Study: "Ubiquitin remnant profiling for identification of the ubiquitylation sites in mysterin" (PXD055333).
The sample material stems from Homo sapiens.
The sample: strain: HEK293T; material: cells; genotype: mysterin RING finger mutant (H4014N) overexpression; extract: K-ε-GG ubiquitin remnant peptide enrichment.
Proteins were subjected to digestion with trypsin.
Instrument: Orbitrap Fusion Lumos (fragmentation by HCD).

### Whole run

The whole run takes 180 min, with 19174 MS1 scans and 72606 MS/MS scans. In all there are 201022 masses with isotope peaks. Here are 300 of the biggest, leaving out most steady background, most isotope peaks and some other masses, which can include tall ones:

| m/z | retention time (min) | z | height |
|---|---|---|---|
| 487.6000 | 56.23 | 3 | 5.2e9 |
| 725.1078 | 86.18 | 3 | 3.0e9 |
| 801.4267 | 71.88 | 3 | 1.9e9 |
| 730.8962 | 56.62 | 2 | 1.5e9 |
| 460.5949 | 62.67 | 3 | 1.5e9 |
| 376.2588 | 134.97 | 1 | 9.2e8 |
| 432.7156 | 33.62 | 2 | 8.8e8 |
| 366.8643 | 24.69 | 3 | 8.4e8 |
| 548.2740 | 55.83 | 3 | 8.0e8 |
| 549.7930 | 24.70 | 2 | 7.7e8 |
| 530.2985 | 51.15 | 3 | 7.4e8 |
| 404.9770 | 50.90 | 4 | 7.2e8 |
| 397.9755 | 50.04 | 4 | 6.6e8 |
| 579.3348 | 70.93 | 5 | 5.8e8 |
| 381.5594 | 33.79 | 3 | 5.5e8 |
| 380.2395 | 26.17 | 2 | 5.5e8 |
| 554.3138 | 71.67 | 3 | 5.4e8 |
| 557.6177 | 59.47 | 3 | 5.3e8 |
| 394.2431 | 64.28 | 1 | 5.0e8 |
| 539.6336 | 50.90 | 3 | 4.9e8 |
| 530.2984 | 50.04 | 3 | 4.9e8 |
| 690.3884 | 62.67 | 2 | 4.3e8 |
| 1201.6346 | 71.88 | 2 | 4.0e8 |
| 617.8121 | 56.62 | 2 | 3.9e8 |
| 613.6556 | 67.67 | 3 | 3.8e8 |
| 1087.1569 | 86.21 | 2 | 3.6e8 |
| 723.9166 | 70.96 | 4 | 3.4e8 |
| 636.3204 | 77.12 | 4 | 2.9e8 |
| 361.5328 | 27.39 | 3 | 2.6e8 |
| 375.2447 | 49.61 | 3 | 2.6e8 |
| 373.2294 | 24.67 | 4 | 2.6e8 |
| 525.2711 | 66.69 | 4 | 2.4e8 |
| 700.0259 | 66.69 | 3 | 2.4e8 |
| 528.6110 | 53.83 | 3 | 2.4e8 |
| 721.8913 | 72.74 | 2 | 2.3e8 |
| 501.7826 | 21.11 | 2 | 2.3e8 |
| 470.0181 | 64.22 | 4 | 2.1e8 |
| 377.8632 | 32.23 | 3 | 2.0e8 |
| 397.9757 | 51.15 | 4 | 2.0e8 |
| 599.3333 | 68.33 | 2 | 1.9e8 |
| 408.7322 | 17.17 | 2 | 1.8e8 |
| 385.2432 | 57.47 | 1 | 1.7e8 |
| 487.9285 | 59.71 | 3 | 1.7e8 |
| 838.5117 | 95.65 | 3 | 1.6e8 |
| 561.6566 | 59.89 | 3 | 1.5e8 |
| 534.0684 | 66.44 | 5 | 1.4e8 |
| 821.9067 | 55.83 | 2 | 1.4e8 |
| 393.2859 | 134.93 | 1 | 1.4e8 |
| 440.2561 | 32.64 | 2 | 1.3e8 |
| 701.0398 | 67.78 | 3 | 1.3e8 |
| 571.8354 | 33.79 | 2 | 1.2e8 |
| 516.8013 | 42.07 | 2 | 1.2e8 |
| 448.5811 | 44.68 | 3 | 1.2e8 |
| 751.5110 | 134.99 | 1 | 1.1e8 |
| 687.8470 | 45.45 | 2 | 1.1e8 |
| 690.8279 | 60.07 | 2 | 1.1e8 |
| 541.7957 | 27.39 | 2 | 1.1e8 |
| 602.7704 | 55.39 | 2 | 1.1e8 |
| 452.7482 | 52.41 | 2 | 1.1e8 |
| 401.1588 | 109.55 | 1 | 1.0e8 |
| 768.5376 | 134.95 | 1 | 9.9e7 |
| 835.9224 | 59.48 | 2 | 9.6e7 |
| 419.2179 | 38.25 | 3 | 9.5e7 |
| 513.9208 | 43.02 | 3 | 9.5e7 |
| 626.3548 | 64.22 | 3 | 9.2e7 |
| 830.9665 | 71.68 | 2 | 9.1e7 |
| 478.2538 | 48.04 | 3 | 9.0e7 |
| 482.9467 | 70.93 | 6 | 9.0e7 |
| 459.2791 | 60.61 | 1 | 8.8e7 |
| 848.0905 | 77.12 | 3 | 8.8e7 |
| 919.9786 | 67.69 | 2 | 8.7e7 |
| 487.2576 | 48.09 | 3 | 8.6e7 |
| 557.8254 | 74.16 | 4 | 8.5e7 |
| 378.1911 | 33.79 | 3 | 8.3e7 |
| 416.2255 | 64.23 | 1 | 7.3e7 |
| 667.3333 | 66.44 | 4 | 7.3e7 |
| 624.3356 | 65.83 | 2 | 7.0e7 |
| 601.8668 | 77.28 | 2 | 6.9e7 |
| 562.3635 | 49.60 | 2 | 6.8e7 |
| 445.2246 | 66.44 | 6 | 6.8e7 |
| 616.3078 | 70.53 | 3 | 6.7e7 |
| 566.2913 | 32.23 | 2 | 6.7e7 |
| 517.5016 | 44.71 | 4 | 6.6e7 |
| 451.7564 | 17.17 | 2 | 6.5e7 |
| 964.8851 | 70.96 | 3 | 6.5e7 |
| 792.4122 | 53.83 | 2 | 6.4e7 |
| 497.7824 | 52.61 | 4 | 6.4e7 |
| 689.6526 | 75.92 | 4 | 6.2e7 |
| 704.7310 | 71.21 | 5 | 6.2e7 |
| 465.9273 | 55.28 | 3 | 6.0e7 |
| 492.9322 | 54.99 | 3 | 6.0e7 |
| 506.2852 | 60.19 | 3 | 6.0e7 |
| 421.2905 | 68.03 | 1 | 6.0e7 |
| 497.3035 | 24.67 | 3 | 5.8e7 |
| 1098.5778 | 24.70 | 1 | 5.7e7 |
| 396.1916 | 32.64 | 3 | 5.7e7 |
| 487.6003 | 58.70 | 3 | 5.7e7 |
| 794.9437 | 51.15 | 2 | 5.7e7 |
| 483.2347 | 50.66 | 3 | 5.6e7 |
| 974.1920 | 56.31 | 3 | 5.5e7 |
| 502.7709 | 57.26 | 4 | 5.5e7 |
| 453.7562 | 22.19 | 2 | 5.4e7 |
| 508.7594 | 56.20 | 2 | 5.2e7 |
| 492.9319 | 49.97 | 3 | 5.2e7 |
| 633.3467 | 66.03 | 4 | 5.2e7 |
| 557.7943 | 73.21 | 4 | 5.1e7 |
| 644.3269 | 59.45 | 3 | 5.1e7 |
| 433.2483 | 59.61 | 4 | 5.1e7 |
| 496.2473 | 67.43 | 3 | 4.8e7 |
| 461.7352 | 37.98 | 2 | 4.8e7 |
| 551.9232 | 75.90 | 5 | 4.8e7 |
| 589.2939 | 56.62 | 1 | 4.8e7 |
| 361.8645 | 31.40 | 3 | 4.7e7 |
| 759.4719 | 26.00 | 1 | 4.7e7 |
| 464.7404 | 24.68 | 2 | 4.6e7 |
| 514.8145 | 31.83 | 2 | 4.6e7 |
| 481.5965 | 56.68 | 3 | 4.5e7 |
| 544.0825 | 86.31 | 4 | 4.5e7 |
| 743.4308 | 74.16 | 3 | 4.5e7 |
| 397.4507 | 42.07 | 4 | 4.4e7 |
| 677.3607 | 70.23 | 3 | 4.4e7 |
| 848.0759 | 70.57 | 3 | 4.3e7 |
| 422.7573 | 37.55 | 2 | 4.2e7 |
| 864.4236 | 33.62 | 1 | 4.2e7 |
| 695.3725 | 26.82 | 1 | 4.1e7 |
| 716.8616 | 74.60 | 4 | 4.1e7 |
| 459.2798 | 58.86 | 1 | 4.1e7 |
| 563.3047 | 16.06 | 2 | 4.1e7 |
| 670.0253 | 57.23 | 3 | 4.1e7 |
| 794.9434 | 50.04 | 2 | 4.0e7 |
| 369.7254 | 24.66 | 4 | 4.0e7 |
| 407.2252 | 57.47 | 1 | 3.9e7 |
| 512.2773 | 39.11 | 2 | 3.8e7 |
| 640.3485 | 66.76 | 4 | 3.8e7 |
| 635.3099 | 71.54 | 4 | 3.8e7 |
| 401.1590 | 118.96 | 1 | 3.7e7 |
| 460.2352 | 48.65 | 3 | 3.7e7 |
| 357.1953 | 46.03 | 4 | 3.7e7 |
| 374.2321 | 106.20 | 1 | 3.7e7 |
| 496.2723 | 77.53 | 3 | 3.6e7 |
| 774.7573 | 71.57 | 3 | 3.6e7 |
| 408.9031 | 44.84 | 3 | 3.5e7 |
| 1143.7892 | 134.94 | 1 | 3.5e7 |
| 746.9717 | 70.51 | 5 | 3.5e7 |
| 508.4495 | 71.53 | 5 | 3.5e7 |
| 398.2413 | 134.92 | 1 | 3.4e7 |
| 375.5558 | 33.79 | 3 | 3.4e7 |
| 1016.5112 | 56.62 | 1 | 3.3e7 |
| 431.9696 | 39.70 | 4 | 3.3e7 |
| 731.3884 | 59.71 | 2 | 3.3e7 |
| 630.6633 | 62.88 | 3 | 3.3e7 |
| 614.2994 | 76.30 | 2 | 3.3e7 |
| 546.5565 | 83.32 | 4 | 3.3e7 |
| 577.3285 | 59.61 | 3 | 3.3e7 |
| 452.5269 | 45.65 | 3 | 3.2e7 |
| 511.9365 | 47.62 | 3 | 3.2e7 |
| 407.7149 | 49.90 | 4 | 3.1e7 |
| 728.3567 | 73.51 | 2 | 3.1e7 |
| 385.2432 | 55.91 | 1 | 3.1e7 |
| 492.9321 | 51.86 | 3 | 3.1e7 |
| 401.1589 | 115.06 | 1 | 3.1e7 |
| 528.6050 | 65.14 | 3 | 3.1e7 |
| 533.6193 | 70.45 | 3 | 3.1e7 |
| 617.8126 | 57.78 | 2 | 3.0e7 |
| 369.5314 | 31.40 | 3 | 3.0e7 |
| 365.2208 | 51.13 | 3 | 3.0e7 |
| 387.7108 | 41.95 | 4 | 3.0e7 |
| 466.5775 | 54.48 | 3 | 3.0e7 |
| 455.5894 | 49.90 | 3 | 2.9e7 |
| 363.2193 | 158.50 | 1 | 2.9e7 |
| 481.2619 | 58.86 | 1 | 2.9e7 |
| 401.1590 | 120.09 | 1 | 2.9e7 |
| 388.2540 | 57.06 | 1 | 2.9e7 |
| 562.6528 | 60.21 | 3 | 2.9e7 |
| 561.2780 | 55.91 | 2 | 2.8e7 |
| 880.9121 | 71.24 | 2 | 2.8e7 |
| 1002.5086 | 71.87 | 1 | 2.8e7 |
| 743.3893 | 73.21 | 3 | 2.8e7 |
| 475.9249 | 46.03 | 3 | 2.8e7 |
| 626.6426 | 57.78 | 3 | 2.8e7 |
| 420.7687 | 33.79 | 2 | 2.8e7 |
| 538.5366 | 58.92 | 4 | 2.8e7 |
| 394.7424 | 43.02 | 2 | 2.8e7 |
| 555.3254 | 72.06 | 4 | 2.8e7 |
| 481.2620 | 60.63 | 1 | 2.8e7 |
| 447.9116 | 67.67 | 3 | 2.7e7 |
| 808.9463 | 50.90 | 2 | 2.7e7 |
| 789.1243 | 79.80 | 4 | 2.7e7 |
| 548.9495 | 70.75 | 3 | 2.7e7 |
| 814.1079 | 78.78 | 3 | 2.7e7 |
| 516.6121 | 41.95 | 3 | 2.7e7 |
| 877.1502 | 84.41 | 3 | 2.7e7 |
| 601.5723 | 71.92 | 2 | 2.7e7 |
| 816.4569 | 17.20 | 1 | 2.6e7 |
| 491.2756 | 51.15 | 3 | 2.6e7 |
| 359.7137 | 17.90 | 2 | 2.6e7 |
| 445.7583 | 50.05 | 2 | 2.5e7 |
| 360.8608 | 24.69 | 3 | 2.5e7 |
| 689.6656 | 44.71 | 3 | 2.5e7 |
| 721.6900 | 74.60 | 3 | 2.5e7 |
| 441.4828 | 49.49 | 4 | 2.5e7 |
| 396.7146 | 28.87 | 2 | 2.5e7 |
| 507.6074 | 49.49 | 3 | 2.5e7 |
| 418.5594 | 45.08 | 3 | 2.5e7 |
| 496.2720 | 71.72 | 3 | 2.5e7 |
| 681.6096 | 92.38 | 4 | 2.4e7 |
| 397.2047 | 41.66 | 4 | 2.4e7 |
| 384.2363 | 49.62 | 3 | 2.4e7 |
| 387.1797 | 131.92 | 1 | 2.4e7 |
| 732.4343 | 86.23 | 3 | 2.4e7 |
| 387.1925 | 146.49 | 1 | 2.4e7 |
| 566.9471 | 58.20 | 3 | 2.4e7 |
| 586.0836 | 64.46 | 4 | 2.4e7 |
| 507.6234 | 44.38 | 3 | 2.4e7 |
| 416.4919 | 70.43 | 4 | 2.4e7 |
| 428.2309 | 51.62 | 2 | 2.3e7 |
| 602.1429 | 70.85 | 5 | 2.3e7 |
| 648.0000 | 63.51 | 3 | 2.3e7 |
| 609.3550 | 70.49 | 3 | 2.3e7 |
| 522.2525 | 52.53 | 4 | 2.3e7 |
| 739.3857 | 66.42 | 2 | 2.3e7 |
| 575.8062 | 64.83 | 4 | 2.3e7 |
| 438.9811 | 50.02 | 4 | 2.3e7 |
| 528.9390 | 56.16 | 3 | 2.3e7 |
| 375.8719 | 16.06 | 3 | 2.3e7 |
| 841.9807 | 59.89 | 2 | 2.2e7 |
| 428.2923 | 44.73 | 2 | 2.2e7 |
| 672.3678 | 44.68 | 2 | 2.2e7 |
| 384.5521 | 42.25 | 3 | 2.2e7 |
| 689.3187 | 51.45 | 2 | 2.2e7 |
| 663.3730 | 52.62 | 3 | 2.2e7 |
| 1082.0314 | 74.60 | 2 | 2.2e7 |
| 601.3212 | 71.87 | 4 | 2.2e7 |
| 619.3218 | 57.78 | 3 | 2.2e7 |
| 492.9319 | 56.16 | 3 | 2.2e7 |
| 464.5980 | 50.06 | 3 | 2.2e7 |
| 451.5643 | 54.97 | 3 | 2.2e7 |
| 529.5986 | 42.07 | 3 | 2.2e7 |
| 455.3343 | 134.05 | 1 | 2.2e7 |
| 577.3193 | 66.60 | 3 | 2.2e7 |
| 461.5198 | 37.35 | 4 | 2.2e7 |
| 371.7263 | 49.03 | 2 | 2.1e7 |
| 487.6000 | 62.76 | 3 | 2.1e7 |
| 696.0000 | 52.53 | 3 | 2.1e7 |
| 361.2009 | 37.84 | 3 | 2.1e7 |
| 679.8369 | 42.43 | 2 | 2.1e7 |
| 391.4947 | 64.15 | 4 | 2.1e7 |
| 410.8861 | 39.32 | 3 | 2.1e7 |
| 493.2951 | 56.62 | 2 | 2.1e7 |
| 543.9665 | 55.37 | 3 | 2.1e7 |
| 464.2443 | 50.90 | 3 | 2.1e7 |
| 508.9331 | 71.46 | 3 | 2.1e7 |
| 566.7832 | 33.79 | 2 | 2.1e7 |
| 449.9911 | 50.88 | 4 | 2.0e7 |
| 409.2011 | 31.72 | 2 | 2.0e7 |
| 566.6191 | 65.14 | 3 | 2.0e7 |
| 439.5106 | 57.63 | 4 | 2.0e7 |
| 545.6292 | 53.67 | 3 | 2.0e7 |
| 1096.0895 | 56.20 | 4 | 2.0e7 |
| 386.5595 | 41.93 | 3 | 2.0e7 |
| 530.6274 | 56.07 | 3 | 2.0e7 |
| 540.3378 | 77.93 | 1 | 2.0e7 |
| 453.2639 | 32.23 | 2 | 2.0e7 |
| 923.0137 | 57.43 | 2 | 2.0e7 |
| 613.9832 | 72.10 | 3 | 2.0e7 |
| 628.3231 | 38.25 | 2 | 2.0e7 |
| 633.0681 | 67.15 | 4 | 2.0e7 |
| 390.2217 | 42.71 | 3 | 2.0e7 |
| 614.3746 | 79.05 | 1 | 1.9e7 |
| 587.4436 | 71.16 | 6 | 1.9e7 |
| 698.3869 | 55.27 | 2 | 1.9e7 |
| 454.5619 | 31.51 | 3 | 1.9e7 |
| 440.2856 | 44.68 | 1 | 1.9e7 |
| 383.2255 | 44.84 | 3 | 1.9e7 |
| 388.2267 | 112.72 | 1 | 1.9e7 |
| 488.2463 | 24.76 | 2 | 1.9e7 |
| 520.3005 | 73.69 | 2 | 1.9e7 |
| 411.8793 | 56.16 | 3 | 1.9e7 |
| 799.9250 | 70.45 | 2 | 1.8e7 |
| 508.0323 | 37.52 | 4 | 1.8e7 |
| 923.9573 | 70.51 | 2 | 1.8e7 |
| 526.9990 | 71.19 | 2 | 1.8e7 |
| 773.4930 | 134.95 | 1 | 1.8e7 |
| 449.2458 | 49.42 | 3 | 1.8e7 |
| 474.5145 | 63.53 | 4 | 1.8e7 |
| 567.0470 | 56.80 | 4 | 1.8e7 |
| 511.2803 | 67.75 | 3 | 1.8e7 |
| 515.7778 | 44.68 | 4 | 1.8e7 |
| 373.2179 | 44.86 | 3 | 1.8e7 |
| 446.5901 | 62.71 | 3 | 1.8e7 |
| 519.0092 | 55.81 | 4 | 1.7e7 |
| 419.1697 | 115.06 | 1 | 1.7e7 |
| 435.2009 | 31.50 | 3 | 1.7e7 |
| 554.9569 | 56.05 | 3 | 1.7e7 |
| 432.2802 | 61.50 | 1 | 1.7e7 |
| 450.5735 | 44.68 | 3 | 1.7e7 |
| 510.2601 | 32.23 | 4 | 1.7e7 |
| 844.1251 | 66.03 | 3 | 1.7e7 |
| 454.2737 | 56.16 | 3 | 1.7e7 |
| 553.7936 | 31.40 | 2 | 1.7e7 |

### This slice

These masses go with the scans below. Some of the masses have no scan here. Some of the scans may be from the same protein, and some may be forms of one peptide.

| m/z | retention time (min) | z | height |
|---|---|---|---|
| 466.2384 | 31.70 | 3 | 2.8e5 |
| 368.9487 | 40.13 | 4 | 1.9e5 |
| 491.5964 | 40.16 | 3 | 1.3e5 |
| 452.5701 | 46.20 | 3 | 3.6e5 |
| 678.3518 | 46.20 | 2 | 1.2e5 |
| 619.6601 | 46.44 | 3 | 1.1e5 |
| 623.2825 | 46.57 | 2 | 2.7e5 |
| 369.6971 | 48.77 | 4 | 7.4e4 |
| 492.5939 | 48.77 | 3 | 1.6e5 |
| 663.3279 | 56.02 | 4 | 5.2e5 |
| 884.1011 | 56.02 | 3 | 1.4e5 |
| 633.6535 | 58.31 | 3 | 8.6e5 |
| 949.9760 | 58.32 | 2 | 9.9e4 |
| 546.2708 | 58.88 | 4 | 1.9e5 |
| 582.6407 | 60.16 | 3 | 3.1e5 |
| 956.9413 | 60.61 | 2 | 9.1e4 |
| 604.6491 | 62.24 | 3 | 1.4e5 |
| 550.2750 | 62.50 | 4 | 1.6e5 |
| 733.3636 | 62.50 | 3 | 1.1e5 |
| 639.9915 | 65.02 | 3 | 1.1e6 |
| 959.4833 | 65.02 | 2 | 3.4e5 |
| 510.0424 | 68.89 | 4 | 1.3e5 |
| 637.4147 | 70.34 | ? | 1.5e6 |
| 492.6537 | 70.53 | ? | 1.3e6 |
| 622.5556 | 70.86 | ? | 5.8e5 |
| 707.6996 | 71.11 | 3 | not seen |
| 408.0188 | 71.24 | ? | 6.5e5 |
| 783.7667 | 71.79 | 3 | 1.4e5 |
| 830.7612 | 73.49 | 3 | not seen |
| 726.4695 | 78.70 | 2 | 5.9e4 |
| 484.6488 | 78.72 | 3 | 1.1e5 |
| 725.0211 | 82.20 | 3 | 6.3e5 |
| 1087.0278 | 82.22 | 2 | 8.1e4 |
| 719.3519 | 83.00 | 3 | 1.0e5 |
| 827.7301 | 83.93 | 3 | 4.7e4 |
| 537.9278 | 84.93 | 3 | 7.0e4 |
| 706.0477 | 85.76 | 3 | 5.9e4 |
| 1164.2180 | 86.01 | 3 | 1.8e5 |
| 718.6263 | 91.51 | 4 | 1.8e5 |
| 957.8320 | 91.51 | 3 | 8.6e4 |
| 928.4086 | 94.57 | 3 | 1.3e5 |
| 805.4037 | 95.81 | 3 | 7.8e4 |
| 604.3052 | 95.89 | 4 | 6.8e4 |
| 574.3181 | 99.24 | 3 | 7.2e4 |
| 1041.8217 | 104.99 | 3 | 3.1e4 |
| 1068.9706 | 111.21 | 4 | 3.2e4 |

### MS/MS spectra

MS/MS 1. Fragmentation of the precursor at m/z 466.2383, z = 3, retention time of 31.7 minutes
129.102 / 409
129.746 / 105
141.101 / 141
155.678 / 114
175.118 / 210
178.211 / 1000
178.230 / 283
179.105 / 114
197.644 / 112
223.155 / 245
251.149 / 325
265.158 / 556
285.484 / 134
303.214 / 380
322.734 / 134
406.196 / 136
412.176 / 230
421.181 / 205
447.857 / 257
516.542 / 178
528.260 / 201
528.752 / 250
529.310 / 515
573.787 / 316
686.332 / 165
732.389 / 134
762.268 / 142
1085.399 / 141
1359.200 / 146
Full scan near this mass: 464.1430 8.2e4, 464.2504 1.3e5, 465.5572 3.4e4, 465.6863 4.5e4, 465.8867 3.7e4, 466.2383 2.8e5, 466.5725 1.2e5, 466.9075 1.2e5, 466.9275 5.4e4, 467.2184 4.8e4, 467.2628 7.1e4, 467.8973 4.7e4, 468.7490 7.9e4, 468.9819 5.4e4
Annotation: 175.118 y1, 303.214 y2, 529.310 y4, 265.158 y4^2, 573.787 y8^2, 251.149 b2, 223.155 a2
Interpretation: HLMEK[GG]DPEKR
Estimated confidence: probable
Other candidates: n/a

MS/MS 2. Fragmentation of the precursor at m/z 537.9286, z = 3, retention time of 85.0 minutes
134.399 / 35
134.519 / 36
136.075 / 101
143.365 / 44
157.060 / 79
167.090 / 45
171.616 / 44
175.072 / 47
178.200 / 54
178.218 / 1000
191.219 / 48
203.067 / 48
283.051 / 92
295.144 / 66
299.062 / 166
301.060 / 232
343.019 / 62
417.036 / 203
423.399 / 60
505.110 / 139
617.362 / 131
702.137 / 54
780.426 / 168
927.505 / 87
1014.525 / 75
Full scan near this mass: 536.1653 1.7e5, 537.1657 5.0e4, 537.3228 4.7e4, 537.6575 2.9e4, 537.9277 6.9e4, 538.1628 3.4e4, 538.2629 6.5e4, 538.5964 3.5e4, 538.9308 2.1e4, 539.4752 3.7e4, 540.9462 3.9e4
Annotation: 617.362 y4, 780.426 y5, 1014.525 y7, 203.067 b2, 175.072 a2, 136.075 immonium Y
Interpretation: SDFFTSFYDK[GG]LK
Estimated confidence: favoured
Other candidates: SDFFTSFYDKLK[GG] - outside chance

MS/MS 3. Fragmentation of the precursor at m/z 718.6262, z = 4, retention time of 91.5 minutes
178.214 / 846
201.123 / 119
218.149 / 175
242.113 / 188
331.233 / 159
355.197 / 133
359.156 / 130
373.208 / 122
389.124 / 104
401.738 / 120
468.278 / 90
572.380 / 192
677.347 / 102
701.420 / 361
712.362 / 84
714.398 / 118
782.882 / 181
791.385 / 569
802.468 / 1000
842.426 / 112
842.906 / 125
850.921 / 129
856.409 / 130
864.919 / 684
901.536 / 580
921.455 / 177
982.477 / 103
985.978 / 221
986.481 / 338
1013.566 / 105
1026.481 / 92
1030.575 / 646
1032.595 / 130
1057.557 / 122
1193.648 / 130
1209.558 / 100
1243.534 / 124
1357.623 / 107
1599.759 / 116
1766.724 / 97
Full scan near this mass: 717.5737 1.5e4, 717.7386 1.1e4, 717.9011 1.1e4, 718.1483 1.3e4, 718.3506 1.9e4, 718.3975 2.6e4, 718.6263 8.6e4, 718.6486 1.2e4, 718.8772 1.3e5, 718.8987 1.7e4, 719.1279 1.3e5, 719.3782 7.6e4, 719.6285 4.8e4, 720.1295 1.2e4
Annotation: 218.149 y2, 331.233 y3, 572.380 y5, 701.420 y6, 802.468 y7, 401.738 y7^2, 901.536 y8, 1030.575 y9, 373.208 b4, 1193.648 b10, 677.347 b11^2, 791.385 b14^2, 864.919 b15^2, 921.455 b16^2, 985.978 b17^2, 201.123 y2-NH3, 1013.566 y9-NH3, 242.113 b3-H2O, 355.197 b4-H2O, 468.278 b5-H2O, 782.882 b14-NH3^2, 856.409 b15-NH3^2, 359.156 int TEQ, 389.124 int C[Carbamidomethyl]GGN, 986.481 b17^2+i
Interpretation: GTTILAK[GG]HAWC[Carbamidomethyl]GGNFLEVTEQILAK
Estimated confidence: secure
Other candidates: n/a

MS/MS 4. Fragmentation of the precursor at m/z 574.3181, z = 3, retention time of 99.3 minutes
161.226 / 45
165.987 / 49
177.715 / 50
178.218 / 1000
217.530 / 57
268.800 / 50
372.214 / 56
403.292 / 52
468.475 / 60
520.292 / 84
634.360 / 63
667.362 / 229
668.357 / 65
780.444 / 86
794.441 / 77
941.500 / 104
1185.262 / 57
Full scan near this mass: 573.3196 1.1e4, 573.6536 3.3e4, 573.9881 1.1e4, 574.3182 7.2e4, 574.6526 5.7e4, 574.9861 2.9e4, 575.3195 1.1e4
Annotation: 520.292 y4, 667.362 y5, 780.444 y6, 794.441 b7, 941.500 b8
Interpretation: KHAVLMNFLFTMLR
Estimated confidence: probable
Other candidates: n/a

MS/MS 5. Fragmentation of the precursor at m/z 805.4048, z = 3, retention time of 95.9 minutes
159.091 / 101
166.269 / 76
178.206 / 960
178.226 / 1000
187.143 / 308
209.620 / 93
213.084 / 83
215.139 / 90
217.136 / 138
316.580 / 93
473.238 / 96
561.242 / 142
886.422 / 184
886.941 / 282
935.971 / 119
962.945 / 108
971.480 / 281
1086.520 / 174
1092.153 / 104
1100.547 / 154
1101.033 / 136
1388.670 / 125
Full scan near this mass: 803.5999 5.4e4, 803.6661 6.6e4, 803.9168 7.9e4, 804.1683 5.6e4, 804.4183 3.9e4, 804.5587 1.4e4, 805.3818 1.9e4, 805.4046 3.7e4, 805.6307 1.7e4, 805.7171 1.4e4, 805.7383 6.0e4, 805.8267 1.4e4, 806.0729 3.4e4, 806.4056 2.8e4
Annotation: 561.242 y4, 1388.670 y10, 935.971 y15^2, 971.480 y16^2, 1100.547 y18^2, 215.139 b2, 187.143 a2
Interpretation: TLEEAVGNIVK[GG]FLGMHPC[Carbamidomethyl]ER
Estimated confidence: probable
Other candidates: n/a

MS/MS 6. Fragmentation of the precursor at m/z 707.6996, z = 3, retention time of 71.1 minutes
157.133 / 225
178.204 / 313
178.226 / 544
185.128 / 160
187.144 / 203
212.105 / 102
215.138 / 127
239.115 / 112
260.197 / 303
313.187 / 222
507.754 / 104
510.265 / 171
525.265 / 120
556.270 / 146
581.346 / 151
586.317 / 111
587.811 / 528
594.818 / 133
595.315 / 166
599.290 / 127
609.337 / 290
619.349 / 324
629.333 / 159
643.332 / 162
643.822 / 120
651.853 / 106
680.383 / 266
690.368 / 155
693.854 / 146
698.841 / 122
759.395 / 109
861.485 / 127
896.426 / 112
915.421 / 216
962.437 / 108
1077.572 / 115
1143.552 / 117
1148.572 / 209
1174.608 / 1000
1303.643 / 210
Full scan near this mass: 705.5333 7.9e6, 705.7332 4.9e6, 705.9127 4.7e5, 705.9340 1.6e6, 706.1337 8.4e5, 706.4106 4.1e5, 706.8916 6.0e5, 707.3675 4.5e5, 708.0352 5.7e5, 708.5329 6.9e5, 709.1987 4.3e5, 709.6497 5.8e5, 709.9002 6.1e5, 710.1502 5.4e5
Annotation: 260.197 y2, 619.349 y5, 861.485 y6, 1077.572 y8, 1174.608 y9, 587.811 y9^2, 1303.643 y10, 759.395 y12^2, 185.128 b2, 313.187 b3, 643.332 y10-H2O^2, 643.822 y10-NH3^2, 157.133 a2, 187.144 int TL-CO, 215.138 int TL, 556.270 int PSEK[GG]
Interpretation: ALQQYTLEPSEK[GG]PFDLK
Estimated confidence: secure
Other candidates: n/a

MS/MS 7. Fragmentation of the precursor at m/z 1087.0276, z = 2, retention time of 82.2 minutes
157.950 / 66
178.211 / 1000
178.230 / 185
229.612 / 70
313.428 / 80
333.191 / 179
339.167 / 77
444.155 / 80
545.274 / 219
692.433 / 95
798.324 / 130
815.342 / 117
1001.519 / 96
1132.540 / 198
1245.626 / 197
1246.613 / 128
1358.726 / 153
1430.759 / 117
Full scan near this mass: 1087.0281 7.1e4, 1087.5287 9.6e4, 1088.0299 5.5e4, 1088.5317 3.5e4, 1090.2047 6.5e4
Annotation: 333.191 y2, 545.274 y4, 1001.519 y7, 1132.540 y8, 1245.626 y9, 1358.726 y10, 815.342 b7, 339.167 b3-H2O, 798.324 b7-NH3
Interpretation: ENLEEEAIIMK[GG]DVPDWK
Estimated confidence: probable
Other candidates: n/a

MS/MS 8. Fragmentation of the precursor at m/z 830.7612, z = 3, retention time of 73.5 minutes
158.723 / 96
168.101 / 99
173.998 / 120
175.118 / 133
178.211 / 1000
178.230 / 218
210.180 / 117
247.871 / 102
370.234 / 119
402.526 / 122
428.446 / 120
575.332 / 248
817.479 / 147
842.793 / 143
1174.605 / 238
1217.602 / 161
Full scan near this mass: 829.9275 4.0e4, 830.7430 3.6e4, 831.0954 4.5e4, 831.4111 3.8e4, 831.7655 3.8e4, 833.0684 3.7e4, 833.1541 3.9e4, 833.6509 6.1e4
Annotation: 175.118 y1, 575.332 y5, 817.479 y6, 1174.605 y9, 1217.602 b11
Interpretation: GLDKVM[Oxidation]ETQAQVDELK[GG]GIMVR
Estimated confidence: probable
Other candidates: n/a

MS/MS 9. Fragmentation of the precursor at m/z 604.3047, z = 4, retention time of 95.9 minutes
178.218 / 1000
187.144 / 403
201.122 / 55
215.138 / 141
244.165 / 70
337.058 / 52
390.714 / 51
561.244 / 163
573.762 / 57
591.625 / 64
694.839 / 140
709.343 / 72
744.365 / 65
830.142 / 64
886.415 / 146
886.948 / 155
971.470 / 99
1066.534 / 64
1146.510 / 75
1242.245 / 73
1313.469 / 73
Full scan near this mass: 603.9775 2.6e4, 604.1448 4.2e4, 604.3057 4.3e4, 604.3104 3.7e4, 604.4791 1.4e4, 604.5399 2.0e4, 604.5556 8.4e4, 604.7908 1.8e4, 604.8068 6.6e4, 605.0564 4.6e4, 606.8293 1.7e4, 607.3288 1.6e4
Annotation: 561.244 y4, 1146.510 y9, 573.762 y9^2, 694.839 y10^2, 744.365 y11^2, 215.138 b2, 187.144 a2
Interpretation: TLEEAVGNIVK[GG]FLGMHPC[Carbamidomethyl]ER
Estimated confidence: probable
Other candidates: n/a

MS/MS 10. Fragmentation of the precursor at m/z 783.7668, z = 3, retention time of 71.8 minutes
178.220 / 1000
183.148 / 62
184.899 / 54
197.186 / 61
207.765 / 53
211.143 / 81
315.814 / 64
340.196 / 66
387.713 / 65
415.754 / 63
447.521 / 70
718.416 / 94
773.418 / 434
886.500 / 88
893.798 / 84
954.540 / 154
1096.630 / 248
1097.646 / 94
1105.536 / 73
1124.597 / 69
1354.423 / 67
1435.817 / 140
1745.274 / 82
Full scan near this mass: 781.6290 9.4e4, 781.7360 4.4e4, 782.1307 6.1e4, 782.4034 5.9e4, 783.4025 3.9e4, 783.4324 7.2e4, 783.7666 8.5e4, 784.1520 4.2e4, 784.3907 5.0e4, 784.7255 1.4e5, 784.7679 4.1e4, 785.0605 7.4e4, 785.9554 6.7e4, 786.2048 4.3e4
Annotation: 773.418 y7, 886.500 y8, 1096.630 y10, 1435.817 y12, 718.416 y12^2
Interpretation: GSSPLPTATTPK[GG]PLIPTEASIR picked at isotope +1
Estimated confidence: uncertain
Other candidates: n/a

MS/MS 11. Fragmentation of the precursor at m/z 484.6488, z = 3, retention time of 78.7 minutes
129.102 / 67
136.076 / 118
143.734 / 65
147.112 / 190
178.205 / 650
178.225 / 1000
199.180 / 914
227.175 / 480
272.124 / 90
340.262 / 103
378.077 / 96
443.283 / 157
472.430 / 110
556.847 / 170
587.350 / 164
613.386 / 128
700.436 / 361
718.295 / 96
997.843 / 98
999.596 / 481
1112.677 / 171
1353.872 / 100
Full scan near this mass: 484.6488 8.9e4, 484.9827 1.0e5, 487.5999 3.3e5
Annotation: 147.112 y1, 587.350 y5, 700.436 y6, 999.596 y8, 1112.677 y9, 556.847 y9^2, 613.386 y10^2, 227.175 b2, 340.262 b3, 129.102 y1-H2O, 199.180 a2
Interpretation: ILILGK[GG]LNNLVK
Estimated confidence: secure
Other candidates: n/a

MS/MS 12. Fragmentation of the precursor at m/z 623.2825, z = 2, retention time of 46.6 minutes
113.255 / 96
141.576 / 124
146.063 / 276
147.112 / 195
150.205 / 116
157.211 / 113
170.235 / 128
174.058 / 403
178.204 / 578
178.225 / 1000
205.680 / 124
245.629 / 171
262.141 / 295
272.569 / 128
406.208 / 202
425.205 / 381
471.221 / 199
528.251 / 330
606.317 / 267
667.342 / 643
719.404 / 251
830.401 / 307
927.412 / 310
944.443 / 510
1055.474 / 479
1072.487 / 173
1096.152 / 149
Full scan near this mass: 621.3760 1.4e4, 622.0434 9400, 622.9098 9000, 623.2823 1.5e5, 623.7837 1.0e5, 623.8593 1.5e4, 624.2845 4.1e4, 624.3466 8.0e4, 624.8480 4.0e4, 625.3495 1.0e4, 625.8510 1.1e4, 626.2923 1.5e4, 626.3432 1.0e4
Annotation: 147.112 y1, 262.141 y2, 425.205 y3, 667.342 y4, 830.401 y5, 944.443 y6, 1072.487 y7, 174.058 b1, 927.412 y6-NH3, 1055.474 y7-NH3, 528.251 y7-NH3^2, 146.063 a1, 406.208 int YK[GG]
Interpretation: [Acetyl]-MQNYK[GG]YDK
Estimated confidence: secure
Other candidates: n/a

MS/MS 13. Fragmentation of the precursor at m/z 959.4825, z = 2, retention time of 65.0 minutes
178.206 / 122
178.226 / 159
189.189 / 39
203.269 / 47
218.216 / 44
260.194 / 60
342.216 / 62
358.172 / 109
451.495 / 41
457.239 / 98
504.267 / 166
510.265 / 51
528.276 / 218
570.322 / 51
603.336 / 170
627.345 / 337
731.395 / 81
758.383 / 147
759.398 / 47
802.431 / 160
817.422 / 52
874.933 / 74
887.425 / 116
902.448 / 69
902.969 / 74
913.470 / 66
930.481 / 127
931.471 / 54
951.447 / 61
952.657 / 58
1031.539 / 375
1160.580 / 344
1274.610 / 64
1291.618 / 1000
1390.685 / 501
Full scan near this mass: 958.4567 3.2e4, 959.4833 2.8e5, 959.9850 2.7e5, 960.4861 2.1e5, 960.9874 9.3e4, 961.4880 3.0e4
Annotation: 260.194 y2, 504.267 y4, 603.336 y5, 731.395 y6, 802.431 y7, 930.481 y8, 1031.539 y9, 1160.580 y10, 1291.618 y11, 1390.685 y12, 528.276 b4, 627.345 b5, 758.383 b6, 887.425 b7, 913.470 y8-NH3, 457.239 y8-NH3^2, 510.265 b4-H2O, 342.216 int K[GG]V, 358.172 int DK[GG], 570.322 int LDK[GG]V
Interpretation: GLDK[GG]VMETQAQVDELK
Estimated confidence: secure
Other candidates: n/a

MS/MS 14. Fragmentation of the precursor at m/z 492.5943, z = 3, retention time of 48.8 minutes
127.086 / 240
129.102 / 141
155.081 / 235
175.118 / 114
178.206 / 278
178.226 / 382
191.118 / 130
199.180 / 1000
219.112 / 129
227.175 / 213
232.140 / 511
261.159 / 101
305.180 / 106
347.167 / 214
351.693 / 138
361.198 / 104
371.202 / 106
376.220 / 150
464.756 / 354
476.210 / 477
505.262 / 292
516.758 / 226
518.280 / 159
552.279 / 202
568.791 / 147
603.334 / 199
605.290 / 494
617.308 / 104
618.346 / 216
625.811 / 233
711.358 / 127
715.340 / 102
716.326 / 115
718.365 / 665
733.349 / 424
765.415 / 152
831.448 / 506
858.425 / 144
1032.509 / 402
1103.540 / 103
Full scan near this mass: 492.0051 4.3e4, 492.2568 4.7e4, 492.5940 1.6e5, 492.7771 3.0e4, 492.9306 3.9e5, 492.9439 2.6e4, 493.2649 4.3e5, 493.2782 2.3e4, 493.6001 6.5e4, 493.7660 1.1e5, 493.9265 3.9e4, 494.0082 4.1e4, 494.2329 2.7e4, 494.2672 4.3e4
Annotation: 305.180 y3, 376.220 y4, 505.262 y5, 618.346 y6, 765.415 y7, 617.308 y11^2, 711.358 b5, 858.425 b6, 129.102 y1-H2O
Interpretation: K[GG]HSMLFIEASAK
Estimated confidence: probable
Other candidates: n/a

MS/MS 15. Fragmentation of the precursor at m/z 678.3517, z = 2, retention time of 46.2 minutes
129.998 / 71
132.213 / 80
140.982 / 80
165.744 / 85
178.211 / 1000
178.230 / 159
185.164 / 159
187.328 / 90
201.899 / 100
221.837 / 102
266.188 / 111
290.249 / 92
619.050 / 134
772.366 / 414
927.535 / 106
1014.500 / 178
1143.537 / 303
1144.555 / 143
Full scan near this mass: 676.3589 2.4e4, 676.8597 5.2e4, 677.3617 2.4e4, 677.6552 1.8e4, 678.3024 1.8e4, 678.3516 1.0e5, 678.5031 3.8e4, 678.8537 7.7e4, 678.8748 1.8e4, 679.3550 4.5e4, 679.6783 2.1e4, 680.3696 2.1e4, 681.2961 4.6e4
Annotation: 772.366 y6, 1014.500 y7, 1143.537 y8, 185.164 a2
Interpretation: IVEK[GG]GFYTER
Estimated confidence: probable
Other candidates: n/a

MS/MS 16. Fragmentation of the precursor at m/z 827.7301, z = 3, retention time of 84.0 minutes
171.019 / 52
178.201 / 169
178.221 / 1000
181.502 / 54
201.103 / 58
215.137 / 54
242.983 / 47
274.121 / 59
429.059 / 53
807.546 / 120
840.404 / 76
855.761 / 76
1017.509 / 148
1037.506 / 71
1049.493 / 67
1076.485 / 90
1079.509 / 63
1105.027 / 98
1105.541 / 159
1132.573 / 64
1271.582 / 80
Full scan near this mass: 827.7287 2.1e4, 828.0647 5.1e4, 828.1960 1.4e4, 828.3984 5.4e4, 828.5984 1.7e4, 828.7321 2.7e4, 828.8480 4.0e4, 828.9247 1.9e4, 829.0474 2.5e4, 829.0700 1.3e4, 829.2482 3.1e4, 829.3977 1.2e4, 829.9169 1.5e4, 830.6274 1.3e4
Annotation: 840.404 y6, 1017.509 y17^2, 274.121 b2
Interpretation: LC[Carbamidomethyl]SSPVSMVHLADMLSFC[Carbamidomethyl]GK[GG]K
Estimated confidence: uncertain
Other candidates: n/a

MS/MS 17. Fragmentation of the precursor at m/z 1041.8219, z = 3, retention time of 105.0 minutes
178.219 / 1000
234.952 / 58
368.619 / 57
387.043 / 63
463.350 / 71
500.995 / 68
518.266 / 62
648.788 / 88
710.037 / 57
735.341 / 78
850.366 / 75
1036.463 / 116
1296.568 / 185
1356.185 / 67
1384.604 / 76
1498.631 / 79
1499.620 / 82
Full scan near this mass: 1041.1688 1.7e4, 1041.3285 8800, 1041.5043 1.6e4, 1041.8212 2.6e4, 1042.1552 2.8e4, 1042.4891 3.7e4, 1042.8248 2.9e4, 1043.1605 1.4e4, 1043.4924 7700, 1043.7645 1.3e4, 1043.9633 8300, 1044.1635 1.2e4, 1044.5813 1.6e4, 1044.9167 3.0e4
Annotation: 735.341 y7, 850.366 y8, 1036.463 y9, 1296.568 y11, 648.788 y11^2, 1498.631 y13, 518.266 b4
Interpretation: LFEQILK[GG]AEYEFDSPYWDDISDSAK
Estimated confidence: probable
Other candidates: n/a

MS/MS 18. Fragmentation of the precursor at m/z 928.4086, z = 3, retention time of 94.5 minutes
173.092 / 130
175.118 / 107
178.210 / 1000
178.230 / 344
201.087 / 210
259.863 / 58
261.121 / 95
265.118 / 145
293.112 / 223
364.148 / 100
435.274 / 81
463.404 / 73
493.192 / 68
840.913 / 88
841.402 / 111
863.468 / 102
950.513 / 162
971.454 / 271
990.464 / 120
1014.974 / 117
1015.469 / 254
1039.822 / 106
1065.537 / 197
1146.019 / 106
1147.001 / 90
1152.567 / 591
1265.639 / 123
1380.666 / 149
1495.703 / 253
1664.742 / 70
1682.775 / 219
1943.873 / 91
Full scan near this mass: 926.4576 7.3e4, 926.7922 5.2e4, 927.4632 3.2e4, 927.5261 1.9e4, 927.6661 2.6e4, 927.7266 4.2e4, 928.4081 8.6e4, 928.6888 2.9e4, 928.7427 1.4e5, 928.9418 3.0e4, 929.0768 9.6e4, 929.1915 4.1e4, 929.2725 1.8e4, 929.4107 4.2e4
Annotation: 175.118 y1, 435.274 y3, 863.468 y6, 950.513 y7, 1065.537 y8, 1152.567 y9, 1265.639 y10, 1380.666 y11, 1495.703 y12, 841.402 y13^2, 971.454 y15^2, 1014.974 y16^2, 1146.019 y18^2, 201.087 b2, 364.148 b3, 493.192 b4, 1664.742 y13-NH3, 173.092 a2, 261.121 int PY, 265.118 int EY-CO, 293.112 int EY, 1015.469 y16^2+i
Interpretation: AEYEFDSPYWDDISDSAK[GG]DFIR
Estimated confidence: secure
Other candidates: n/a

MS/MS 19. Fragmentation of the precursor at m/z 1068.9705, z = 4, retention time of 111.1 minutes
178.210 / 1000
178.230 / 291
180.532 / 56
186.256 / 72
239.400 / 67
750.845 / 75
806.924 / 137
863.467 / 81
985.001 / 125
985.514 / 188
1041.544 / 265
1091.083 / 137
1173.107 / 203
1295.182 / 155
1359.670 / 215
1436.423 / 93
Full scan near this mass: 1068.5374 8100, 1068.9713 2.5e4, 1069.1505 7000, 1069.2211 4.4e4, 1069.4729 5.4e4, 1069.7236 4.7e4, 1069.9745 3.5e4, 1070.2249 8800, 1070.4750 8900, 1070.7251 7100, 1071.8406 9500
Annotation: 985.001 y16^2, 1041.544 y17^2, 1091.083 y18^2
Interpretation: DC[Carbamidomethyl]DPTTGETDDEGYEDEYVLEDLEVTVADHIQK[GG]VMK
Estimated confidence: outside chance
Other candidates: DC[Carbamidomethyl]DPTTGETDDEGYEDEYVLEDLEVTVADHIQKVMK[GG] - outside chance

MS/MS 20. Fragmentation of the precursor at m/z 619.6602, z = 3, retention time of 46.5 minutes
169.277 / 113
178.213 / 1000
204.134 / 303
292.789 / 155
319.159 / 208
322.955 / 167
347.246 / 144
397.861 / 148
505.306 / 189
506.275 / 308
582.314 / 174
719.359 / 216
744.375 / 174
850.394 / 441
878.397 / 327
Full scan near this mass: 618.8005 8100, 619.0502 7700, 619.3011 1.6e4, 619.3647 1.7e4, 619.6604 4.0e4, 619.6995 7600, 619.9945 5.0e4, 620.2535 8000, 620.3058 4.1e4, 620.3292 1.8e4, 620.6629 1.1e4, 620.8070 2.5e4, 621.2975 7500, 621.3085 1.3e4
Annotation: 506.275 y4, 878.397 y7
Interpretation: K[GG]KYGLFKEENPYAR
Estimated confidence: outside chance
Other candidates: KKYGLFK[GG]EENPYAR - outside chance; KK[GG]YGLFKEENPYAR - outside chance

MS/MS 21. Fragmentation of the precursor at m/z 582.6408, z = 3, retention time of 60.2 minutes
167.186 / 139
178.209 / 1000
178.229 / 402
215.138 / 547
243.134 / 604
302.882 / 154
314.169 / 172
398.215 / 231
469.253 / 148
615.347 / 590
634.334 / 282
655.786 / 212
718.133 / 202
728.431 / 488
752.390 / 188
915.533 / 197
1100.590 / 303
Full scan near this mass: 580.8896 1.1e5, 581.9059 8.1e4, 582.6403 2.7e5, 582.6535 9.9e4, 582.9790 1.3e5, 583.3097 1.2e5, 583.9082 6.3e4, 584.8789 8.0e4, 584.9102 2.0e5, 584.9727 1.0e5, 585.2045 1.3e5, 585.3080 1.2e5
Annotation: 615.347 y4, 728.431 y5, 1100.590 y9, 752.390 y13^2, 243.134 b2, 314.169 b3, 634.334 y11-H2O^2, 215.138 a2
Interpretation: LEAFGQGESVLK[GG]EPK
Estimated confidence: probable
Other candidates: n/a

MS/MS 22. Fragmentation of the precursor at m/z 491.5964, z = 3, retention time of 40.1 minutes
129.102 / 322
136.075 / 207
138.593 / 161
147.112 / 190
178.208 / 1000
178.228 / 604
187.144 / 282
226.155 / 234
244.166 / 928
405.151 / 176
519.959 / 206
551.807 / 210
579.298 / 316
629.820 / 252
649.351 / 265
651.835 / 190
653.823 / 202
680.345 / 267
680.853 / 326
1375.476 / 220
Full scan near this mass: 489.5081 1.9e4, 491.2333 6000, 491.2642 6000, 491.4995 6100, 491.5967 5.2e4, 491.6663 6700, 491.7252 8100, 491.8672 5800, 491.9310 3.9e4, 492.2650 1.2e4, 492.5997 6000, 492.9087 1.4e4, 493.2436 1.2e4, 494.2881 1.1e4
Annotation: 147.112 y1, 244.166 y2, 649.351 y5, 579.298 y8^2, 629.820 y9^2, 680.345 y10^2, 129.102 y1-H2O, 226.155 y2-H2O, 187.144 a2, 136.075 immonium Y, 680.853 y10^2+i
Interpretation: LTTHK[GG]EELYPK
Estimated confidence: secure
Other candidates: n/a

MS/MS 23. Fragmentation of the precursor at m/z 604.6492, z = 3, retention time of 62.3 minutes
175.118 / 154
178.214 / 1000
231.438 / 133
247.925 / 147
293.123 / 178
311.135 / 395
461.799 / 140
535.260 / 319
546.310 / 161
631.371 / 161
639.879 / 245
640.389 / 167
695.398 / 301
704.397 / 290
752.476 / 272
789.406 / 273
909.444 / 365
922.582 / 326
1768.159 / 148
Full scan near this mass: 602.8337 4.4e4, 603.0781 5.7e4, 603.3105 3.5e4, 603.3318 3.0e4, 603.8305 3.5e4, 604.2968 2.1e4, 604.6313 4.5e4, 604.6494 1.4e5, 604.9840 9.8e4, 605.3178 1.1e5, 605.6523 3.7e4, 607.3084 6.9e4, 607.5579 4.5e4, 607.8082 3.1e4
Annotation: 752.476 y5, 922.582 y7, 461.799 y7^2, 639.879 y10^2, 704.397 y11^2, 631.371 y10-NH3^2, 695.398 y11-H2O^2
Interpretation: EGSMENEIAVLHK[GG]IK
Estimated confidence: favoured
Other candidates: EGSMENEIAVLHKIK[GG] - outside chance

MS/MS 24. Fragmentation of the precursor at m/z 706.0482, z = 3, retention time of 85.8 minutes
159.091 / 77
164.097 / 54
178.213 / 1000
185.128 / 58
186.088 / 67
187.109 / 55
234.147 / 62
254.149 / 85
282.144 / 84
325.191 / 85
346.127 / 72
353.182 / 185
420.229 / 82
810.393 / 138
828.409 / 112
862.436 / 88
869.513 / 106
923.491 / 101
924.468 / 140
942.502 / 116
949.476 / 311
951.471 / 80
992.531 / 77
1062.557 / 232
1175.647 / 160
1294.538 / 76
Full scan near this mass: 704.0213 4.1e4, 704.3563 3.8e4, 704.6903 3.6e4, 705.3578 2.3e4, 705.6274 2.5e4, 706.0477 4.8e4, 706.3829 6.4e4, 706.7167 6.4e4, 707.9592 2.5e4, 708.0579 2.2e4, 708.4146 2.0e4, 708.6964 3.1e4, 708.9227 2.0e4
Annotation: 234.147 y2, 420.229 y3, 862.436 y6, 949.476 y7, 1062.557 y8, 1175.647 y9, 186.088 b2, 828.409 b8, 282.144 b3-NH3, 353.182 b4-NH3, 810.393 b8-H2O, 923.491 b9-H2O, 924.468 b9-NH3, 185.128 int LA, 346.127 int TDE, 159.091 immonium W
Interpretation: QGLAITDEILLSK[GG]AEWSK
Estimated confidence: probable
Other candidates: n/a

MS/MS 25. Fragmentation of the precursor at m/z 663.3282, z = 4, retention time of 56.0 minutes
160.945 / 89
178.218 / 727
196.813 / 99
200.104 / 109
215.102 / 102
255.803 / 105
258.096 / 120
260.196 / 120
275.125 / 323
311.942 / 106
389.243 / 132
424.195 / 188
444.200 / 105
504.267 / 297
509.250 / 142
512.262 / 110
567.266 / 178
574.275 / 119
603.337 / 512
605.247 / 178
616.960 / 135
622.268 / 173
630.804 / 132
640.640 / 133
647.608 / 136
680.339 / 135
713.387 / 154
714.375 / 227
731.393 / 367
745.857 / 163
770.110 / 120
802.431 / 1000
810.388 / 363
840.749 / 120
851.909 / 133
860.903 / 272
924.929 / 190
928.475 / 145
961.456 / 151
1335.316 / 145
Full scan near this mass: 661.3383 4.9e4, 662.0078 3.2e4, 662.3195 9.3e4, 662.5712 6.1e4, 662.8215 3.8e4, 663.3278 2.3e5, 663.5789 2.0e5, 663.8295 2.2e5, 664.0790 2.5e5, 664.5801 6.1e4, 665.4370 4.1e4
Relative to scan 13, the neutral mass is about 732.33 Da heavier. Shared peaks include that scan's y2, y4, y5, y6 and y7.
Annotation: 260.196 y2, 389.243 y3, 504.267 y4, 603.337 y5, 731.393 y6, 802.431 y7, 275.125 b2, 605.247 b5, 424.195 b6^2, 509.250 b8^2, 630.804 b10^2, 680.339 b11^2, 745.857 b12^2, 810.388 b13^2, 860.903 b14^2, 574.275 b14^3, 924.929 b15^2, 616.960 b15^3, 640.640 b16^3, 713.387 y6-H2O, 714.375 y6-NH3, 851.909 b14-H2O^2, 200.104 int QA, 215.102 int VD
Interpretation: HHSENK[GG]GLDKVMETQAQVDELK
Estimated confidence: probable
Other candidates: HHSENKGLDK[GG]VMETQAQVDELK - outside chance

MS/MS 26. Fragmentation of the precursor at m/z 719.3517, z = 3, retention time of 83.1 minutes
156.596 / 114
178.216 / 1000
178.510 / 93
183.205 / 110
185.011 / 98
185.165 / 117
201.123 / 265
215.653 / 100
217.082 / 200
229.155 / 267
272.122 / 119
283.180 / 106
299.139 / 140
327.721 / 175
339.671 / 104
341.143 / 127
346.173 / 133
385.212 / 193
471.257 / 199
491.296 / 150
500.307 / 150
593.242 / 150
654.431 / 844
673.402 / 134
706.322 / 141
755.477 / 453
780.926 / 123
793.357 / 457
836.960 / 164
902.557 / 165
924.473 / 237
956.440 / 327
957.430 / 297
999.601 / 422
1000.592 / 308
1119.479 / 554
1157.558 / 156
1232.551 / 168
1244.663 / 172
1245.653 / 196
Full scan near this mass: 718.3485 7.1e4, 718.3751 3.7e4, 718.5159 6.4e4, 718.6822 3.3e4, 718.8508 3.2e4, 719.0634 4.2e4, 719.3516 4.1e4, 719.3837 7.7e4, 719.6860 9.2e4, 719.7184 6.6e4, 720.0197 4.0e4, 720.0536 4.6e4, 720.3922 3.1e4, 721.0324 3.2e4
Annotation: 593.242 y5, 706.322 y6, 793.357 y7, 956.440 y8, 1119.479 y9, 1232.551 y10, 471.257 b3, 924.473 b7, 201.123 a2, 341.143 int PEN
Interpretation: DLK[GG]PENLLYYSLDEDSK
Estimated confidence: probable
Other candidates: n/a

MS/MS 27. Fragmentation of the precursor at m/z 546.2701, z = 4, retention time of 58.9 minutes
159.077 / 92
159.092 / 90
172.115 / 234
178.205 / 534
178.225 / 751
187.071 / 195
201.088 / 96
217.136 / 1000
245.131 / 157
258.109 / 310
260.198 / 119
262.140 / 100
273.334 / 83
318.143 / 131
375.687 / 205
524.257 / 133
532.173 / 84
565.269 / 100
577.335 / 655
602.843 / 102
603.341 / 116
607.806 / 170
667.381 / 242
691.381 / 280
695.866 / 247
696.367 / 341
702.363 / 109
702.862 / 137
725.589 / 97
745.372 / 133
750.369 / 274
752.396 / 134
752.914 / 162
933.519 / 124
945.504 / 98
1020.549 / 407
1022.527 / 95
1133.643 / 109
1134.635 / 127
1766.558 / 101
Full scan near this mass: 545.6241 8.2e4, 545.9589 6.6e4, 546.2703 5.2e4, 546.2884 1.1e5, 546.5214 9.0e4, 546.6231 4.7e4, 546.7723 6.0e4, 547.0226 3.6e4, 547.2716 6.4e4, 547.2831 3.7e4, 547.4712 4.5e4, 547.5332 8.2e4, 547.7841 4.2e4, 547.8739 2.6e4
Annotation: 262.140 y2, 750.369 y6, 375.687 y6^2, 607.806 b9^2
Interpretation: LREK[GG]LGC[Carbamidomethyl]QDAFPEVYDK
Estimated confidence: uncertain
Other candidates: n/a

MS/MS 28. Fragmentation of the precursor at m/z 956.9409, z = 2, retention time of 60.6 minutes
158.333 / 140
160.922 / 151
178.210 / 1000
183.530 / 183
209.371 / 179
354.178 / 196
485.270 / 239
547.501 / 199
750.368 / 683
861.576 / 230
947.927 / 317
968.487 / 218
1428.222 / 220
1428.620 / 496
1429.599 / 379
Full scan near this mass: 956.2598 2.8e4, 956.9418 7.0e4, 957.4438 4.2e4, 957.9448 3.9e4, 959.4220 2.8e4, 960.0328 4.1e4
Annotation: 750.368 y6, 968.487 y8, 1428.620 y12, 485.270 b3, 354.178 b2-H2O, 947.927 prec-H2O^2
Interpretation: EK[GG]LGC[Carbamidomethyl]QDAFPEVYDK
Estimated confidence: uncertain
Other candidates: n/a

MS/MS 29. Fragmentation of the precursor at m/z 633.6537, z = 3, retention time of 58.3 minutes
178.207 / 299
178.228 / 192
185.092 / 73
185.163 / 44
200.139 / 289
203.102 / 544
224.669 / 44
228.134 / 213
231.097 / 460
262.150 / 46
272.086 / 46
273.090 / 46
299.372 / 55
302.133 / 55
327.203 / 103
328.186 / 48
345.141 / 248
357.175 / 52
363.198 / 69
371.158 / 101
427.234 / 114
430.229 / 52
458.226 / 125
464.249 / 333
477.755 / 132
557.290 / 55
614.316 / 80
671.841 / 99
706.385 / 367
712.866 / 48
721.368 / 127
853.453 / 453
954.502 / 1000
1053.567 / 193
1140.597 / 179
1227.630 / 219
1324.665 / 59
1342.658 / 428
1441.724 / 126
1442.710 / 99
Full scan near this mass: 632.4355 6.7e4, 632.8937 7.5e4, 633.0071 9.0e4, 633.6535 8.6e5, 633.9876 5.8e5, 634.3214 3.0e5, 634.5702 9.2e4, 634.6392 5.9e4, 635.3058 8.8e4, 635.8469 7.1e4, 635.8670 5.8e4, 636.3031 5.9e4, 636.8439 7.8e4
Annotation: 262.150 y2, 363.198 y3, 464.249 y4, 706.385 y5, 853.453 y6, 427.234 y6^2, 954.502 y7, 477.755 y7^2, 1053.567 y8, 1140.597 y9, 1227.630 y10, 614.316 y10^2, 1342.658 y11, 671.841 y11^2, 1441.724 y12, 721.368 y12^2, 231.097 b2, 345.141 b3, 458.226 b4, 557.290 b5, 1324.665 y11-H2O, 712.866 y12-NH3^2, 203.102 a2, 430.229 a4, 200.139 int NL-CO, 228.134 int NL, 302.133 int VDS, 327.203 int NLV, 328.186 int LVD, 357.175 int ENL
Interpretation: TENLVDSSVTFK[GG]TTSR
Estimated confidence: secure
Other candidates: n/a

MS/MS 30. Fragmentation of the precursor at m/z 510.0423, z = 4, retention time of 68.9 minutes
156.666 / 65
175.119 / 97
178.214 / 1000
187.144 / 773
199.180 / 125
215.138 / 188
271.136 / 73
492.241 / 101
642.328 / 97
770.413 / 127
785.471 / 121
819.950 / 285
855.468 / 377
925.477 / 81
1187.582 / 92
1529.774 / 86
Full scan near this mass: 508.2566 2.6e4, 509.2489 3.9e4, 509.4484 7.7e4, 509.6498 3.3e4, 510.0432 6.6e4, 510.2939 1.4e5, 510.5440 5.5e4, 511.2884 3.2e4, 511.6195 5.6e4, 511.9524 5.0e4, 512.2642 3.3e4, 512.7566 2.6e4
Annotation: 925.477 y7, 770.413 y12^2, 819.950 y13^2, 855.468 y14^2, 215.138 b2, 492.241 y4-NH3, 187.144 a2
Interpretation: TLLAVTRPFISSK[GG]FSQK
Estimated confidence: favoured
Other candidates: TLLAVTRPFISSKFSQK[GG] - outside chance

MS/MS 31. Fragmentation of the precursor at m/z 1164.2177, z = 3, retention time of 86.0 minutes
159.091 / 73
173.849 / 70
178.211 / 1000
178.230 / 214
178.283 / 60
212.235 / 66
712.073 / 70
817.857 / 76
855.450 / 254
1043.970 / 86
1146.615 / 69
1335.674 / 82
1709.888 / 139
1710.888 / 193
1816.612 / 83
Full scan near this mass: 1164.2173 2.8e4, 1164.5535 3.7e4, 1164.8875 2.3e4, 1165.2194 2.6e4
Annotation: 1709.888 y14, 855.450 y14^2, 1335.674 y22^2, 159.091 immonium W, 1710.888 y14+i
Interpretation: VEMGTSSQNDVDMSWIPQETLNQINK[GG]ASPR picked at isotope +1
Estimated confidence: uncertain
Other candidates: n/a

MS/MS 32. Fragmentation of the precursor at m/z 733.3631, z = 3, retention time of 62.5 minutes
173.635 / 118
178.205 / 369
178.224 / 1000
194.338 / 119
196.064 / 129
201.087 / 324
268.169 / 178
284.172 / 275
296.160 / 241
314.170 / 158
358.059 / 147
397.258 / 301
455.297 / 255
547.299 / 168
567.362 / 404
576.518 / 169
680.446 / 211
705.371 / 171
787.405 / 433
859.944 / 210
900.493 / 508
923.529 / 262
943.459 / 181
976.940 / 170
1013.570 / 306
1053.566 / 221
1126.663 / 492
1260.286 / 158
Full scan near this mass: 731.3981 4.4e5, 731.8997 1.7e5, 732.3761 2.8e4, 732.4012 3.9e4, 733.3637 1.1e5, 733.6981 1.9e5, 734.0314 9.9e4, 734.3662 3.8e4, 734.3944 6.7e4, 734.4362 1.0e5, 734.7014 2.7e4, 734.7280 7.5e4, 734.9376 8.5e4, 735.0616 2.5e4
Annotation: 284.172 y2, 397.258 y3, 567.362 y5, 680.446 y6, 923.529 y8, 201.087 b2, 314.170 b3, 296.160 b3-H2O
Interpretation: EALEGK[GG]EGSMENEIAVLHK
Estimated confidence: probable
Other candidates: n/a

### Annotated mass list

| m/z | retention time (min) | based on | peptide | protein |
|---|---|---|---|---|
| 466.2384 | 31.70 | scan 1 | HLMEK[GG]DPEKR | CAMK1 |
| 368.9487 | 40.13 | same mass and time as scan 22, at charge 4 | LTTHK[GG]EELYPK | MSTO1 |
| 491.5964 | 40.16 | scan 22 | LTTHK[GG]EELYPK | MSTO1 |
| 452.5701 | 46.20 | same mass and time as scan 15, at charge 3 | IVEK[GG]GFYTER | CAMK1 |
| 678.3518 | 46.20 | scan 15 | IVEK[GG]GFYTER | CAMK1 |
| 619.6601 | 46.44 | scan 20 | K[GG]KYGLFKEENPYAR (only a guess) | PTTG1IP, if the peptide is right |
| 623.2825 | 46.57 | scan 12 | [Acetyl]-MQNYK[GG]YDK | PLPP3 |
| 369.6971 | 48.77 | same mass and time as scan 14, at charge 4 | K[GG]HSMLFIEASAK | RAB18 |
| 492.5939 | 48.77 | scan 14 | K[GG]HSMLFIEASAK | RAB18 |
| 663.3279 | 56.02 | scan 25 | HHSENK[GG]GLDKVMETQAQVDELK (site uncertain) | VAMP7 |
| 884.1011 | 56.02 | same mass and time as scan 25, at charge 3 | HHSENK[GG]GLDKVMETQAQVDELK (site uncertain) | VAMP7 |
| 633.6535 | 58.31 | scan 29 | TENLVDSSVTFK[GG]TTSR | VAMP7 |
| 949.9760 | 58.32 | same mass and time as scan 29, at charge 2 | TENLVDSSVTFK[GG]TTSR | VAMP7 |
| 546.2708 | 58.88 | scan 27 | LREK[GG]LGC[Carbamidomethyl]QDAFPEVYDK (uncertain) | DHCR24, if the peptide is right |
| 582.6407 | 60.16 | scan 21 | LEAFGQGESVLK[GG]EPK | MSTO1 |
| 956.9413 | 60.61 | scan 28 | EK[GG]LGC[Carbamidomethyl]QDAFPEVYDK (uncertain) | DHCR24, if the peptide is right |
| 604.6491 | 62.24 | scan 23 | EGSMENEIAVLHK[GG]IK (site uncertain) | CAMK1 |
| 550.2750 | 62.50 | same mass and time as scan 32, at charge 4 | EALEGK[GG]EGSMENEIAVLHK | CAMK1 |
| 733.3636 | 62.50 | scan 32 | EALEGK[GG]EGSMENEIAVLHK | CAMK1 |
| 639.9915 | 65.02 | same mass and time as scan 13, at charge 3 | GLDK[GG]VMETQAQVDELK | VAMP7 |
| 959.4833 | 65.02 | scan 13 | GLDK[GG]VMETQAQVDELK | VAMP7 |
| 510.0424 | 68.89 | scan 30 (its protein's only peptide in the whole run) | TLLAVTRPFISSK[GG]FSQK (site uncertain) | BNIP2 (rests on one peptide) |
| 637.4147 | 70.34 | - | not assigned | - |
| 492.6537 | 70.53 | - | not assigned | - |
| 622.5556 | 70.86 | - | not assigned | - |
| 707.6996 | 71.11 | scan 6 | ALQQYTLEPSEK[GG]PFDLK | COPG1 |
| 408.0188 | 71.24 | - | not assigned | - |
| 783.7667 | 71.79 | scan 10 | GSSPLPTATTPK[GG]PLIPTEASIR picked at isotope +1 (uncertain) | MSTO1, if the peptide is right |
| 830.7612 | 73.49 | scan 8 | GLDKVM[Oxidation]ETQAQVDELK[GG]GIMVR | VAMP7 |
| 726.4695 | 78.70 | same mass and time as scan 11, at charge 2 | ILILGK[GG]LNNLVK | PAPOLA |
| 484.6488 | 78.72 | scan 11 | ILILGK[GG]LNNLVK | PAPOLA |
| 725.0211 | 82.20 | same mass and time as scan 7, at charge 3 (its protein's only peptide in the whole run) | ENLEEEAIIMK[GG]DVPDWK | NDUFA13 (rests on one peptide) |
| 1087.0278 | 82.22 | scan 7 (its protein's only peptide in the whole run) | ENLEEEAIIMK[GG]DVPDWK | NDUFA13 (rests on one peptide) |
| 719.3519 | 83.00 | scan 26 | DLK[GG]PENLLYYSLDEDSK | CAMK1 |
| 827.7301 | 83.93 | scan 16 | LC[Carbamidomethyl]SSPVSMVHLADMLSFC[Carbamidomethyl]GK[GG]K (uncertain) | MSTO1, if the peptide is right |
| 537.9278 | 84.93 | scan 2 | SDFFTSFYDK[GG]LK (site uncertain) | PAPOLA |
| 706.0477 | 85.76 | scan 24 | QGLAITDEILLSK[GG]AEWSK | PAPOLA |
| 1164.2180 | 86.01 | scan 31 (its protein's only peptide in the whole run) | VEMGTSSQNDVDMSWIPQETLNQINK[GG]ASPR picked at isotope +1 (uncertain) | SSR1, if the peptide is right (rests on one peptide) |
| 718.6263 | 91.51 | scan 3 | GTTILAK[GG]HAWC[Carbamidomethyl]GGNFLEVTEQILAK | VAMP7 |
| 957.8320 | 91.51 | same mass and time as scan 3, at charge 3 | GTTILAK[GG]HAWC[Carbamidomethyl]GGNFLEVTEQILAK | VAMP7 |
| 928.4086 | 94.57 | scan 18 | AEYEFDSPYWDDISDSAK[GG]DFIR | CAMK1 (or a close relative) |
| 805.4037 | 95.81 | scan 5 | TLEEAVGNIVK[GG]FLGMHPC[Carbamidomethyl]ER | COPG1 |
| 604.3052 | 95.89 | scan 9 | TLEEAVGNIVK[GG]FLGMHPC[Carbamidomethyl]ER | COPG1 |
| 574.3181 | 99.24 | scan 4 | KHAVLMNFLFTMLR | COPG1 |
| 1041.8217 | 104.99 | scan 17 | LFEQILK[GG]AEYEFDSPYWDDISDSAK | CAMK1 (or a close relative) |
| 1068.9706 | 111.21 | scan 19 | DC[Carbamidomethyl]DPTTGETDDEGYEDEYVLEDLEVTVADHIQK[GG]VMK (only a guess) | COPG1, if the peptide is right |

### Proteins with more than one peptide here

- Scans 1, 15, 17, 18, 23, 26 and 32: 7 peptides of Calcium/calmodulin-dependent protein kinase type 1 (CAMK1, Q14012). These scans cover residues 54-74, 107-116, 141-157 and 226-264 of its 370 residues. 2 of the peptides could also come from a close relative.
- Scans 2, 11 and 24: 3 peptides of Poly(A) polymerase alpha (PAPOLA, P51003). These scans cover residues 62-73, 127-138 and 343-360 of its 745 residues.
- Scans 3, 8, 13, 25 and 29: 5 peptides of Vesicle-associated membrane protein 7 (VAMP7, P51809). These scans cover residues 11-35, 116-142 and 161-176 of its 220 residues.
- Scans 4, 5, 6 and 9: 3 peptides of Coatomer subunit gamma-1 (COPG1, Q9Y678). These scans cover residues 393-406, 561-577 and 796-815 of its 874 residues. Scan 19 may belong here too.
- Scans 21 and 22: 2 peptides of Protein misato homolog 1 (MSTO1, Q9BUK6). These scans cover residues 101-111 and 192-206 of its 570 residues. Scans 10 and 16 may belong here too.